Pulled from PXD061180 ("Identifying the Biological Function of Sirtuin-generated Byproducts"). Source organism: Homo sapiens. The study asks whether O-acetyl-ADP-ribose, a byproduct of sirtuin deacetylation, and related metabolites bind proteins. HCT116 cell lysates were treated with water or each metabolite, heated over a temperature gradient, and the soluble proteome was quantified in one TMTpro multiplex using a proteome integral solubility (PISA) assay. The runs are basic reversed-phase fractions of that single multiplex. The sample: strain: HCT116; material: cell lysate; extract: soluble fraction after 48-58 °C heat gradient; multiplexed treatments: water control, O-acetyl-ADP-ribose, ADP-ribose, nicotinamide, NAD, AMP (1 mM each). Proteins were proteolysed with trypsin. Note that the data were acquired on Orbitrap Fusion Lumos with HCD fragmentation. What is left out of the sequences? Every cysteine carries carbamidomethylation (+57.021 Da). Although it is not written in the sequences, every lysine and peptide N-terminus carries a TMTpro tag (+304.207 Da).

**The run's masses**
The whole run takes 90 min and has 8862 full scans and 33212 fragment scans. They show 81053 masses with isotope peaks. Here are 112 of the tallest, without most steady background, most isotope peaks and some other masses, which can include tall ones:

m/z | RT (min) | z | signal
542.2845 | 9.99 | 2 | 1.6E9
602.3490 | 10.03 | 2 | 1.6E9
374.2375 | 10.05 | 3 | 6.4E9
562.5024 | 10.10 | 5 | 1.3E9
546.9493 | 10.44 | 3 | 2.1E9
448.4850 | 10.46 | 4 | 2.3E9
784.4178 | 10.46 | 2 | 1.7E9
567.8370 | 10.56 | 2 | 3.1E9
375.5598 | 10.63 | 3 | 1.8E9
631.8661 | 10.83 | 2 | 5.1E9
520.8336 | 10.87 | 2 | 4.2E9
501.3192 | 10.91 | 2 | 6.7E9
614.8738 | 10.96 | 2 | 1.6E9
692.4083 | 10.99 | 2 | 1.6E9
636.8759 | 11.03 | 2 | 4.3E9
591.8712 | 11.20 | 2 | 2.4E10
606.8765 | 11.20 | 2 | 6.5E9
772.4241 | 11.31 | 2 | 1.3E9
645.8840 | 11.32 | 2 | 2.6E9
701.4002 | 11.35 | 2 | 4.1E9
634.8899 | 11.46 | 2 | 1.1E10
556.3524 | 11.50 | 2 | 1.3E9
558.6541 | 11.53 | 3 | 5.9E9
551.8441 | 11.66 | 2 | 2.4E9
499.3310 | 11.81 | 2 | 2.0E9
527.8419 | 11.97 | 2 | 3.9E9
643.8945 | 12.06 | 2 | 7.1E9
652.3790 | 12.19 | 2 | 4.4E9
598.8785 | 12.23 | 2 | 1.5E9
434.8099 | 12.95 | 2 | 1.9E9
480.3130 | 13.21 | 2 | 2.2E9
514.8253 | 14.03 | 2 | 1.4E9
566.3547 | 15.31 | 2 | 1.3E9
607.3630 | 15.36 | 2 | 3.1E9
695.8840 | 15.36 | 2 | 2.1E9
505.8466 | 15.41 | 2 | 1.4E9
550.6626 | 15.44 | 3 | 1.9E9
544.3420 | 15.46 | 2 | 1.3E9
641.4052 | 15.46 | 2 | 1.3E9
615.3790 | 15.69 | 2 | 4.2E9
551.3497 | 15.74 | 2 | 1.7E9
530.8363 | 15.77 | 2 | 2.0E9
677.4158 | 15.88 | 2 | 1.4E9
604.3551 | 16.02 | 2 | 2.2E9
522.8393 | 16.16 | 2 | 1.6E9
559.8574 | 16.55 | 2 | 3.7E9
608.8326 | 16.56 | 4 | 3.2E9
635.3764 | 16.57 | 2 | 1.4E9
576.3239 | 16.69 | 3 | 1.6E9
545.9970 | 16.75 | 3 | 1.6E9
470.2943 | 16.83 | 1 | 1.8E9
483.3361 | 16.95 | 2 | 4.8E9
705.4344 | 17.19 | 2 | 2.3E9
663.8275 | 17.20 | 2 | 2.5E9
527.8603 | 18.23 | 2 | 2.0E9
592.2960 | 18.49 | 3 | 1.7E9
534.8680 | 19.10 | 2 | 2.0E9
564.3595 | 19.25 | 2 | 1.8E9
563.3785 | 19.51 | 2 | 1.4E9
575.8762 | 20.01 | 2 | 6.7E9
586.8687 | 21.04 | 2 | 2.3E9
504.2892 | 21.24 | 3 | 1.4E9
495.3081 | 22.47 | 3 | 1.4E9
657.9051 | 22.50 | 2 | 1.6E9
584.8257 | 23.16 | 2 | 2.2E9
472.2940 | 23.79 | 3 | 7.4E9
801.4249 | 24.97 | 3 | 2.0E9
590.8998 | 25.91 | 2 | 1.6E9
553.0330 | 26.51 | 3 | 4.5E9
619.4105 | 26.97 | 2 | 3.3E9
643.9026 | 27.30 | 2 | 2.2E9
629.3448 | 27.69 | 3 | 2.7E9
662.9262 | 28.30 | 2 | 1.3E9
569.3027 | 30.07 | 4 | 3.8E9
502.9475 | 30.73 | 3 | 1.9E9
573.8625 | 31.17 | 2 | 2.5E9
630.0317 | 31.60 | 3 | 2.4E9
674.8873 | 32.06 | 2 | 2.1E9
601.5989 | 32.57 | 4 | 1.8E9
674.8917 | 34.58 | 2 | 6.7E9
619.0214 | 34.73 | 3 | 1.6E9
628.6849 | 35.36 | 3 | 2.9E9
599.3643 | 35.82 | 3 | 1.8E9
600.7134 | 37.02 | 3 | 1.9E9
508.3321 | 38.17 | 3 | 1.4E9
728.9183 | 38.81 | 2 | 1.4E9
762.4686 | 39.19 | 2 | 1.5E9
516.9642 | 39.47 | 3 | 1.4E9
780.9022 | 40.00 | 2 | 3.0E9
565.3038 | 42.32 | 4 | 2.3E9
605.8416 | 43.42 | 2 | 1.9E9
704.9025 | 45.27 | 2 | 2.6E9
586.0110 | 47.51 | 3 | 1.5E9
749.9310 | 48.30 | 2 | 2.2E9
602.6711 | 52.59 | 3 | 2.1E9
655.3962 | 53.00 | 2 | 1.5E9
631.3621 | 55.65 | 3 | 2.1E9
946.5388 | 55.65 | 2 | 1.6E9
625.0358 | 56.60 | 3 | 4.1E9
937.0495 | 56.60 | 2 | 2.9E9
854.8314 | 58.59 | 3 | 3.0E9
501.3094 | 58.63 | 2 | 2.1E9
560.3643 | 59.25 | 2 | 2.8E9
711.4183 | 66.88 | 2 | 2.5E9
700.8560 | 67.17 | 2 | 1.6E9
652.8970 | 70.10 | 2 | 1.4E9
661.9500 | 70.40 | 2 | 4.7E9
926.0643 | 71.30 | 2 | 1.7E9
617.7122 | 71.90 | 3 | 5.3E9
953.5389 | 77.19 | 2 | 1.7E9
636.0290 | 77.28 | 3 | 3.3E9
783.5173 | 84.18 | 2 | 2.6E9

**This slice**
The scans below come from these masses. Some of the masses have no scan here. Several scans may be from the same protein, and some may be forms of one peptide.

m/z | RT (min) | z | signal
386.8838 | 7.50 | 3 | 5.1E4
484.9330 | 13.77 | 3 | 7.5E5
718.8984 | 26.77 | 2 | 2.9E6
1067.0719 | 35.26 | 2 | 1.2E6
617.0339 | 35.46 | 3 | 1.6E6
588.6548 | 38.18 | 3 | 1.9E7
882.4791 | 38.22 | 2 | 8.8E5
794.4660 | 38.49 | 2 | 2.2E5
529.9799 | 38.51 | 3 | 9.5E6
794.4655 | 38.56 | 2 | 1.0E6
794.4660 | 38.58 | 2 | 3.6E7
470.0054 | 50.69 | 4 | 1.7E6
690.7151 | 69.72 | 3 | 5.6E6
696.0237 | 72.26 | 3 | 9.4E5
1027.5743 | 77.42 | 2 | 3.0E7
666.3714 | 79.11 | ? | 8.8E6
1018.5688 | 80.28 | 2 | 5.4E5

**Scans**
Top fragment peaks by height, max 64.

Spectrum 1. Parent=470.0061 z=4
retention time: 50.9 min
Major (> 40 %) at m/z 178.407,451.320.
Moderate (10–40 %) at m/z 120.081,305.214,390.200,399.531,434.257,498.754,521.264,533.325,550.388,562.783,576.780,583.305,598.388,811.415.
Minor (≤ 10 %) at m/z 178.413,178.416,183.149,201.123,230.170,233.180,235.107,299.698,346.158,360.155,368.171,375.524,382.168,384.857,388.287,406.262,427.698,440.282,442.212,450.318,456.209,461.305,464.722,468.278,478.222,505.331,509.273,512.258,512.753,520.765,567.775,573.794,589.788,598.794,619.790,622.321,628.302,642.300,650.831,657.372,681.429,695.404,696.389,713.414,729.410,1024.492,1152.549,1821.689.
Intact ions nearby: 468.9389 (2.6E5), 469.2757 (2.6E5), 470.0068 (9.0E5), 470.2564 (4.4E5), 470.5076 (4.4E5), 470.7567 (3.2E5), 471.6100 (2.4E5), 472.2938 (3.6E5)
Likeliest peptide: no reliable match

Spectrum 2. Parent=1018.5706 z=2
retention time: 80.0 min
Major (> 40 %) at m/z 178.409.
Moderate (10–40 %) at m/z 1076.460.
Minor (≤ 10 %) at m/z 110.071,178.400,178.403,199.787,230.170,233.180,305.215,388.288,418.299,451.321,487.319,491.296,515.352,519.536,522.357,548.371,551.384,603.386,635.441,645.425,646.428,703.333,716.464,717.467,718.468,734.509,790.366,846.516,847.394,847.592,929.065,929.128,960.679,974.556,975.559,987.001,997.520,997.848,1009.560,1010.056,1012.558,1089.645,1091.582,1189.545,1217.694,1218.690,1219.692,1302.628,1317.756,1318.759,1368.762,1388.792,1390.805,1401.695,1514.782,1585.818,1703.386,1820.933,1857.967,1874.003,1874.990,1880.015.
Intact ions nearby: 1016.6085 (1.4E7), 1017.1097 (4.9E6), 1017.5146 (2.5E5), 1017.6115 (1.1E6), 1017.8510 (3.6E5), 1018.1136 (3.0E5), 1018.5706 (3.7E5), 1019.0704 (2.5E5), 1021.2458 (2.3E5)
Likeliest peptide: WDD[-18.0106]SGNDIIVLAK - low, 45%; WD[-18.0106]DSGNDIIVLAK - low, 40%
Positional isomers that this scan does not fully resolve.
Fragment matches, assuming the first:
305.215 tag ion
451.321 y1
491.296 b1
522.357 y2
635.441 y3
703.333 b3
734.509 y4
790.366 b4
847.394 b5
847.592 y5
960.679 y6
1009.560 parent-H2O++
1010.056 parent-NH3++
1076.460 b7
1189.545 b8
1302.628 b9
1401.695 b10
1514.782 b11
1585.818 b12

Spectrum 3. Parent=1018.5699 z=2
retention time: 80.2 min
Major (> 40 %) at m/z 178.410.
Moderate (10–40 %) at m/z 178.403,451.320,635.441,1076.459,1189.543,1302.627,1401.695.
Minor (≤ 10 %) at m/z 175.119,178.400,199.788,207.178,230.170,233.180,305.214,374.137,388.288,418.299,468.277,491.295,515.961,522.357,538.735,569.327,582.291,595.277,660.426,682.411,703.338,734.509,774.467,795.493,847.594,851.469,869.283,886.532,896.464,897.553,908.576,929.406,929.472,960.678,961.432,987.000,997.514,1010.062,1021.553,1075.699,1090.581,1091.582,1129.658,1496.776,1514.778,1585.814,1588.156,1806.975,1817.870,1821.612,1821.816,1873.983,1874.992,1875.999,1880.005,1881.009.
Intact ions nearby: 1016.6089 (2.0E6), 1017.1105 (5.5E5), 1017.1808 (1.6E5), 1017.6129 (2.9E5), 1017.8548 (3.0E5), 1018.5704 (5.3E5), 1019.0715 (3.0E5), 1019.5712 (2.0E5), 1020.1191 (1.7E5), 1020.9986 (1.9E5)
Likeliest peptide: WDD[-18.0106]SGNDIIVLAK - low, 45%; WD[-18.0106]DSGNDIIVLAK - low, 40%
Positional isomers that this scan does not fully resolve.
Fragment matches, assuming the first:
305.214 tag ion
451.320 y1
491.295 b1
522.357 y2
635.441 y3
703.338 b3
734.509 y4
847.594 y5
960.678 y6
961.432 b6
1010.062 parent-NH3++
1075.699 y7
1076.459 b7
1189.543 b8
1302.627 b9
1401.695 b10
1496.776 b11-H2O
1514.778 b11
1585.814 b12

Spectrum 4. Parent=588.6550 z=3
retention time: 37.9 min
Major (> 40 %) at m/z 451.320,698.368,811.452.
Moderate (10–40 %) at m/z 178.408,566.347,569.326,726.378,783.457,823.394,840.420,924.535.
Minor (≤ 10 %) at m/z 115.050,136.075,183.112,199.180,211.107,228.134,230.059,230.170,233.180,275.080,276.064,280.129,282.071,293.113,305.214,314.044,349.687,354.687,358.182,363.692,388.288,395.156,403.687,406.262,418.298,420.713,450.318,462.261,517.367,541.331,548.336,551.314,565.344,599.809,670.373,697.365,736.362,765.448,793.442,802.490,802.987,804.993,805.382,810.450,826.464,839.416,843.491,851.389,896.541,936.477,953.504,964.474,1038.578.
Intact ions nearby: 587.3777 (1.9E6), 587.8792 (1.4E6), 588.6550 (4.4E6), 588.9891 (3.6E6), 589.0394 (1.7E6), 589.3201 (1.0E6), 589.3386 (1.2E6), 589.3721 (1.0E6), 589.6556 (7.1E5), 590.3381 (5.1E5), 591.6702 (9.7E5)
Likeliest peptide: TYELLNCDK - very high, 99%
Fragment matches:
136.075 imm Y
228.134 internal-LN
275.080 internal-NC
276.064 internal-CD
293.113 internal-YE
305.214 tag ion
354.687 y3-H2O++
363.692 y3++
406.262 b1
420.713 y4++
451.320 y1
541.331 a2
548.336 y2-H2O
551.314 b2-H2O
566.347 y2
569.326 b2
670.373 a3
698.368 b3
726.378 y3
783.457 a4
793.442 b4-H2O
811.452 b4
823.394 y4-NH3
840.420 y4
896.541 a5
924.535 b5
936.477 y5-NH3
953.504 y5
1038.578 b6

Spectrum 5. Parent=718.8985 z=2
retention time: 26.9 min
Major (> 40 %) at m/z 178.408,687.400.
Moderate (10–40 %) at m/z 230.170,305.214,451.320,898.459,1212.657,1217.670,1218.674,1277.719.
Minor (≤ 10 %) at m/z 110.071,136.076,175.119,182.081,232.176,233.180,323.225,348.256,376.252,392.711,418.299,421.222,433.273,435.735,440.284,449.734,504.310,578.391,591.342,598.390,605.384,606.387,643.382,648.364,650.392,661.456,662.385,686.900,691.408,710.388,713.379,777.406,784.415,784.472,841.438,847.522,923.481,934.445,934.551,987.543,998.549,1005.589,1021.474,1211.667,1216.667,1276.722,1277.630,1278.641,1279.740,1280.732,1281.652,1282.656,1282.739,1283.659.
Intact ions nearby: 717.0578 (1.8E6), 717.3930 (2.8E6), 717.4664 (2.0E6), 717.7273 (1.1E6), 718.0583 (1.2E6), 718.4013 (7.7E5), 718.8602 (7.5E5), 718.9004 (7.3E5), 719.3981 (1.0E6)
Likeliest peptide: AMM[+15.9949]NAFK - low, 60%; AM[+15.9949]MNAFK - very low, 30%
Positional isomers that this scan does not fully resolve.
Fragment matches, assuming the first:
305.214 tag ion
348.256 a1
376.252 b1
451.320 y1
598.390 y2
686.900 parent-CH4SO++
710.388 parent-NH3++

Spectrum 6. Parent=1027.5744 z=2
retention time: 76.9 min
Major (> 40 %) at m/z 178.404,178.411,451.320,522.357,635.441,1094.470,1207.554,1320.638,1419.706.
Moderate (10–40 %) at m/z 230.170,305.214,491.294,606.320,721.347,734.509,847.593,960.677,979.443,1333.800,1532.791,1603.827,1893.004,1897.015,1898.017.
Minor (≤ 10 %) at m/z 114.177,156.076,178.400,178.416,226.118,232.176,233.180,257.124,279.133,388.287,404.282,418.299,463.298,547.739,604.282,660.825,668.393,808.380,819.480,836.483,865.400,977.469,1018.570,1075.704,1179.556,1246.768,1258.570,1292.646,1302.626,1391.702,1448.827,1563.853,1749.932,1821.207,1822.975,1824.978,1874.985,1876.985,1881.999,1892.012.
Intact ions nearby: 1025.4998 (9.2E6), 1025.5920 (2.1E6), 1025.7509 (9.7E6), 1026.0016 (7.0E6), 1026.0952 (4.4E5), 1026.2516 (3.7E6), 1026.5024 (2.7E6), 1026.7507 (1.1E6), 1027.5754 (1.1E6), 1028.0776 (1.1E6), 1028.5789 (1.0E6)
Likeliest peptide: WDDSGNDIIVLAK - very high, 99%
Fragment matches:
305.214 tag ion
451.320 y1
463.298 a1
491.294 b1
522.357 y2
606.320 b2
635.441 y3
721.347 b3
734.509 y4
808.380 b4
847.593 y5
865.400 b5
960.677 y6
979.443 b6
1018.570 parent-H2O++
1075.704 y7
1094.470 b7
1179.556 a8
1207.554 b8
1246.768 y9
1292.646 a9
1302.626 b9-H2O
1320.638 b9
1333.800 y10
1419.706 b10
1448.827 y11
1532.791 b11
1563.853 y12
1603.827 b12

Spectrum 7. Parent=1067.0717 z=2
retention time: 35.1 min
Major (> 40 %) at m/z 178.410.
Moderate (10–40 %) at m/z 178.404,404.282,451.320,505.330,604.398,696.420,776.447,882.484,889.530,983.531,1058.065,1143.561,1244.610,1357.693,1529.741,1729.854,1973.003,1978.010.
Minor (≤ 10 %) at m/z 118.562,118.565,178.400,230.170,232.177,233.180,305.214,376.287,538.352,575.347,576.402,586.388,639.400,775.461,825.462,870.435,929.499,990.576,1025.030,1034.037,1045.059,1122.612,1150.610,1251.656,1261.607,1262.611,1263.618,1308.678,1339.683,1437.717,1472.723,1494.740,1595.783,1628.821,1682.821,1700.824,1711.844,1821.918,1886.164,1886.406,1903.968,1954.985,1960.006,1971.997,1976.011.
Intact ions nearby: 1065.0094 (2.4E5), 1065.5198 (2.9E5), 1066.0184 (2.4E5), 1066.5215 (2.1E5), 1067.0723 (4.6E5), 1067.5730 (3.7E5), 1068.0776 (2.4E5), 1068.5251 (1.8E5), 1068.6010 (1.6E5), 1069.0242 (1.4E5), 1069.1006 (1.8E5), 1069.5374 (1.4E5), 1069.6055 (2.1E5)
Likeliest peptide: VTVGDITCTGEGTSK - very high, 99%
Fragment matches:
305.214 tag ion
376.287 a1
404.282 b1
451.320 y1
505.330 b2
538.352 y2
576.402 a3
586.388 b3-H2O
604.398 b3
639.400 y3
696.420 y4
776.447 b5
825.462 y5
882.484 y6
889.530 b6
983.531 y7
990.576 b7
1058.065 parent-H2O++
1122.612 a8
1143.561 y8
1150.610 b8
1244.610 y9
1251.656 b9
1308.678 b10
1339.683 y10-H2O
1357.693 y10
1437.717 b11
1472.723 y11
1494.740 b12
1529.741 y12
1595.783 b13
1628.821 y13
1682.821 b14
1711.844 y14-H2O
1729.854 y14

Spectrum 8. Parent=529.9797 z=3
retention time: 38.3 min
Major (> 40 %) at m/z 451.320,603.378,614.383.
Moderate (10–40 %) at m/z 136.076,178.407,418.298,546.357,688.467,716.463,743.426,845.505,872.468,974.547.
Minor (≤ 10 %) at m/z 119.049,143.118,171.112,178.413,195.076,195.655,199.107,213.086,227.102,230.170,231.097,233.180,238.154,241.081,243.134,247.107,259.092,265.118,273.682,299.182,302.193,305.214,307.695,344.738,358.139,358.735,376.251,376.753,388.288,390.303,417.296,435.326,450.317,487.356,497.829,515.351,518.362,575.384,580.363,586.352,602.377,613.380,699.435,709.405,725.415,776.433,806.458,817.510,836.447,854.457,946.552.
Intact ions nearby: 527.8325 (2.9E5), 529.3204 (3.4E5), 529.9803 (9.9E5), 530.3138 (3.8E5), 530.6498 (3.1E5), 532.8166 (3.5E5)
Likeliest peptide: IQGIEEYK - very high, 99%
Fragment matches:
136.076 imm Y
143.118 internal-GI-CO
171.112 internal-GI
231.097 internal-EE-CO
241.081 internal-EE-H2O
243.134 internal-IE
259.092 internal-EE
299.182 y2-NH3++
305.214 tag ion
307.695 y2++
390.303 a1
418.298 b1
451.320 y1
518.362 a2
546.357 b2
575.384 a3
586.352 b3-NH3
603.378 b3
614.383 y2
688.467 a4
699.435 b4-NH3
716.463 b4
725.415 y3-H2O
743.426 y3
817.510 a5
845.505 b5
854.457 y4-H2O
872.468 y4
946.552 a6
974.547 b6

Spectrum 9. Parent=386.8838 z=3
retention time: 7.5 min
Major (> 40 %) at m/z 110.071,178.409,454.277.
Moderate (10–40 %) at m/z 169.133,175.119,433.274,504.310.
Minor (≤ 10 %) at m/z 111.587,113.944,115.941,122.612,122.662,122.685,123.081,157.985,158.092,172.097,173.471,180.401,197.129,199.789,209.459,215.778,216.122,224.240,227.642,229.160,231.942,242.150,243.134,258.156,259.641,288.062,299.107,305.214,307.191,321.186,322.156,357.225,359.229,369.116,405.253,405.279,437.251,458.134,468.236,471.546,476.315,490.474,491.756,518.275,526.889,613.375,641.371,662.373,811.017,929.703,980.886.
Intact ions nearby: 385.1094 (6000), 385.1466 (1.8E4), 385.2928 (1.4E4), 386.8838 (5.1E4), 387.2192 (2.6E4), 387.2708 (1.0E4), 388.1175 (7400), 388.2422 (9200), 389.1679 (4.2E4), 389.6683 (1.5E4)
Likeliest peptide: QAHPVM[+15.9949]R - high, 95%
Fragment matches:
110.071 imm H
158.092 y1-NH3
175.119 y1
227.642 y4-CH4SO++
258.156 y2-CH4SO
259.641 y4++
305.214 tag ion
321.186 b3++
322.156 y2
357.225 y3-CH4SO
405.279 a1
433.274 b1
454.277 y4-CH4SO
476.315 a2
504.310 b2
518.275 y4
613.375 a3
641.371 b3
662.373 y6-CH4SO

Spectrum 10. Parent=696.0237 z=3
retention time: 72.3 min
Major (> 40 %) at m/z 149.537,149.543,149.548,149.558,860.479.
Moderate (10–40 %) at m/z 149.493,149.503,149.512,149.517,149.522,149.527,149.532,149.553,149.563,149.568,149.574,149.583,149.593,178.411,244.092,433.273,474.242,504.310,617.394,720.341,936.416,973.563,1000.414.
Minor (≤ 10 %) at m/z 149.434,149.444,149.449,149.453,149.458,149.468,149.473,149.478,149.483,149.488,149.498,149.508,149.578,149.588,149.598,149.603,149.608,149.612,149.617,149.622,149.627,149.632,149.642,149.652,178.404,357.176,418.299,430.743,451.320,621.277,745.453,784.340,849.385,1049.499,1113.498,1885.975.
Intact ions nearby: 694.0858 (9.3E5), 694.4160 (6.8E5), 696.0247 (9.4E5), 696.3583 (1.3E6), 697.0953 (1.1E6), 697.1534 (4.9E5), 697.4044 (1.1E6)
Likeliest peptide: QALQDLLSEYM[+15.9949]GNAGR - very high, 99%
Fragment matches:
433.273 b1
474.242 y5
504.310 b2
617.394 b3
621.277 y6
720.341 y7-CH4SO
745.453 b4
784.340 y7
849.385 y8-CH4SO
860.479 b5
936.416 y9-CH4SO
973.563 b6
1000.414 y9
1049.499 y10-CH4SO
1113.498 y10

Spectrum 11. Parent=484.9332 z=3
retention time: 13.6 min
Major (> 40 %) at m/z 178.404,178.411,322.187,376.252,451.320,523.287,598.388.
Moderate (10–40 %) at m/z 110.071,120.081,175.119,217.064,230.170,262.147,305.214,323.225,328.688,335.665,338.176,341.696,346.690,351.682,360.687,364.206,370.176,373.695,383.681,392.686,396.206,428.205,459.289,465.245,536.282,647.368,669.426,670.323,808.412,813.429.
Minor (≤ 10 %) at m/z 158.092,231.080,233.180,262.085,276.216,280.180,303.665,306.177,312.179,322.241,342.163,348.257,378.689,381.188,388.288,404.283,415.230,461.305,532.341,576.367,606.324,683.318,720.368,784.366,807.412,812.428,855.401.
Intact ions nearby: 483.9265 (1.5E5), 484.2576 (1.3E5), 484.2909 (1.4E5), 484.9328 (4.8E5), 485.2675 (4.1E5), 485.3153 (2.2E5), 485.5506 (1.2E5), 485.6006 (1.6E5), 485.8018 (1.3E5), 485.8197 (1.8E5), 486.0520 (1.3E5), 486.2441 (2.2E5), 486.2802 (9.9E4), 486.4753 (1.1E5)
Likeliest peptide: AM[+15.9949]M[+15.9949]NAFK - very high, 99%
Fragment matches:
120.081 imm F
305.214 tag ion
348.257 a1
376.252 b1
451.320 y1
459.289 b2-CH4SO
523.287 b2
598.388 y2
606.324 b3-CH4SO
669.426 y3
670.323 b3
720.368 b4-CH4SO
784.366 b4
855.401 b5

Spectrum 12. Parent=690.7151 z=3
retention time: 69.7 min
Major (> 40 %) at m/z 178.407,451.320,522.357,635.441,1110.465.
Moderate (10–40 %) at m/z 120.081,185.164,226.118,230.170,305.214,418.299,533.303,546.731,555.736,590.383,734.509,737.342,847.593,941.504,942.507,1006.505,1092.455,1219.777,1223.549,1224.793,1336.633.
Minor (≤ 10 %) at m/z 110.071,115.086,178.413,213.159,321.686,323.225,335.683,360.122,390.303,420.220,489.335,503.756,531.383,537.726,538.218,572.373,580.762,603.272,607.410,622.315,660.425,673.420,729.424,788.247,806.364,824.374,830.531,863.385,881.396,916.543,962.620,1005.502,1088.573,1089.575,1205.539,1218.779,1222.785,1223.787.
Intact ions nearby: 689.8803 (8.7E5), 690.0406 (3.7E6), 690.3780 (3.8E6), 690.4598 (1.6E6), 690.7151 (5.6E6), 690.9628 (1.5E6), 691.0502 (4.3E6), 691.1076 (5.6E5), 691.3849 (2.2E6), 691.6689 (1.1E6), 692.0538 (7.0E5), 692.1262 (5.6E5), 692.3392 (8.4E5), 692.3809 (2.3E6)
Compared with scan 6, the neutral mass is about 15.99 Da heavier. Recurring here: scan 6's y1, y2, y3, y4 and y5. Moved by the same mass: that scan's b2 to 622.315, b3 to 737.342, b4 to 824.374, b5 to 881.396, b7 to 1110.465.
Likeliest peptide: W[+15.9949]DDSGNDIIVLAK - moderate, 75%
Fragment matches:
185.164 internal-IV-CO
213.159 internal-IV
305.214 tag ion
451.320 y1
522.357 y2
622.315 b2
635.441 y3
734.509 y4
737.342 b3
806.364 b4-H2O
824.374 b4
847.593 y5
863.385 b5-H2O
881.396 b5
1092.455 b7-H2O
1110.465 b7
1205.539 b8-H2O
1223.549 b8
1336.633 b9

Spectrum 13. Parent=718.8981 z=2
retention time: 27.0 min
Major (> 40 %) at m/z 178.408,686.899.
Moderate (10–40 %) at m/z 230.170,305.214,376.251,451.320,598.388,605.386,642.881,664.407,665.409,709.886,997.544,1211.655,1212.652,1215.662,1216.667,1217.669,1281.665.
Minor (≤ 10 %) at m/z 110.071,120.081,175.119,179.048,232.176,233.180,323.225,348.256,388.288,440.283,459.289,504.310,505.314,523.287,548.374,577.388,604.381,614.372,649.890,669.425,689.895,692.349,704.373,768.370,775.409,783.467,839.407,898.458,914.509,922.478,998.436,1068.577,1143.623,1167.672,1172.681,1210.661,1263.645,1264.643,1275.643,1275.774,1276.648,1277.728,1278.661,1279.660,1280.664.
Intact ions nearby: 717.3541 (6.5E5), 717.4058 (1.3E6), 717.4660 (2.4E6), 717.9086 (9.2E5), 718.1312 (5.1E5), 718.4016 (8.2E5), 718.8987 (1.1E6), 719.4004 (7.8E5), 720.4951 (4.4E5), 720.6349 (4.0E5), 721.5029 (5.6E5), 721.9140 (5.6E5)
Relative to scan 11, this peptide measures about 16.00 Da lighter. Recurring here: that scan's b1, b2, y1, y2 and y3. Moved by the same mass: that scan's b4 to 768.370, b5 to 839.407.
Likeliest peptide: AM[+15.9949]MNAFK - very high, 99%
Fragment matches:
120.081 imm F
305.214 tag ion
348.256 a1
376.251 b1
451.320 y1
459.289 b2-CH4SO
523.287 b2
598.388 y2
669.425 y3
686.899 parent-CH4SO++
704.373 b4-CH4SO
709.886 parent-H2O++
768.370 b4
775.409 b5-CH4SO
783.467 y4
839.407 b5
914.509 y5
922.478 b6-CH4SO
997.544 y6-CH4SO

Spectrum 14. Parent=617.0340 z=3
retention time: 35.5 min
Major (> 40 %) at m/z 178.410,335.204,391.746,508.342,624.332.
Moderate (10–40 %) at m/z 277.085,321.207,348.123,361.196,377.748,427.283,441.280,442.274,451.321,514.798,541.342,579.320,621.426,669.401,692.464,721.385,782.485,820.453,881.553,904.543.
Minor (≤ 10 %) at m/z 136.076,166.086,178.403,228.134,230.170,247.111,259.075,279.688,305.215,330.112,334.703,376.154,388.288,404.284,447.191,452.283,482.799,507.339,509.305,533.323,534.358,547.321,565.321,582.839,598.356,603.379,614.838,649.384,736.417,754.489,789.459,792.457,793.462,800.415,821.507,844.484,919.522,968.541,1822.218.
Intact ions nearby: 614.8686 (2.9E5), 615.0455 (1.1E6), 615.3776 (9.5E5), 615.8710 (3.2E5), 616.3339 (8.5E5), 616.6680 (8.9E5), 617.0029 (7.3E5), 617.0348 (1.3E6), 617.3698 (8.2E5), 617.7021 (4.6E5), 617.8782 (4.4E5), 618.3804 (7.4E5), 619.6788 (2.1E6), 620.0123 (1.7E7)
Likeliest peptide: HVQLVM[+15.9949]EAIGK - very high, 99%
Fragment matches:
228.134 internal-VQ
247.111 internal-VM[+15.9949]
259.075 internal-M[+15.9949]E-H2O
277.085 internal-M[+15.9949]E
305.215 tag ion
330.112 internal-M[+15.9949]EA-H2O
335.204 b3++
348.123 internal-M[+15.9949]EA
376.154 internal-VM[+15.9949]E
391.746 b4++
441.280 b5++
442.274 b1
447.191 internal-VM[+15.9949]EA
451.321 y1
508.342 y2
514.798 b6++
541.342 b2
579.320 b7++
614.838 b8++
621.426 y3
669.401 b3
692.464 y4
754.489 a4
782.485 b4
821.507 y5
881.553 b5
904.543 y6-CH4SO
968.541 y6

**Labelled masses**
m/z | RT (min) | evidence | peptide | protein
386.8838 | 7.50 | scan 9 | QAHPVM[+15.9949]R | RRP12
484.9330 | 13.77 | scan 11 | AM[+15.9949]M[+15.9949]NAFK | GTF2B
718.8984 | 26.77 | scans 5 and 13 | AM[+15.9949]MNAFK | GTF2B
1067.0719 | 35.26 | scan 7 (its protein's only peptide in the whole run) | VTVGDITCTGEGTSK | PRKRA (rests on one peptide)
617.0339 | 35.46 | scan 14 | HVQLVM[+15.9949]EAIGK | RRP12
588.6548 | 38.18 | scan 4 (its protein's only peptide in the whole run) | TYELLNCDK | EMG1 (rests on one peptide)
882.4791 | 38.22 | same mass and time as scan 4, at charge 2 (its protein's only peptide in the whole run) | TYELLNCDK | EMG1 (rests on one peptide)
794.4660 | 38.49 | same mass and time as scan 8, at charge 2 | IQGIEEYK | DYNC1LI1
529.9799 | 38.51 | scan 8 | IQGIEEYK | DYNC1LI1
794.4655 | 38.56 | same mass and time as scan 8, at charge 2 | IQGIEEYK | DYNC1LI1
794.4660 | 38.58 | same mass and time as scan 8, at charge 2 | IQGIEEYK | DYNC1LI1
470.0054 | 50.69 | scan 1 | not assigned | -
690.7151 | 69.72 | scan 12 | W[+15.9949]DDSGNDIIVLAK (uncertain) | CTNNA1 (or a close relative), if the peptide is right
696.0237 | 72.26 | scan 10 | QALQDLLSEYM[+15.9949]GNAGR | CTNNA1
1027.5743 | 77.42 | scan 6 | WDDSGNDIIVLAK | CTNNA1 (or a close relative)
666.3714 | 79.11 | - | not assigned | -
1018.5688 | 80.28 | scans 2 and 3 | WDD[-18.0106]SGNDIIVLAK (site uncertain) | CTNNA1 (or a close relative)

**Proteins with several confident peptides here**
- Scans 2, 3, 6 and 10: 2 peptides of Catenin alpha-1 (CTNNA1, P35221). These scans cover residues 342-357 and 705-717 of its 906 residues. 1 of the peptides could also come from a close relative. Scan 12 may belong here too.
- Scans 9 and 14: 2 peptides of RRP12-like protein (RRP12, Q5JTH9). These scans cover residues 504-510 and 981-991 of its 1297 residues.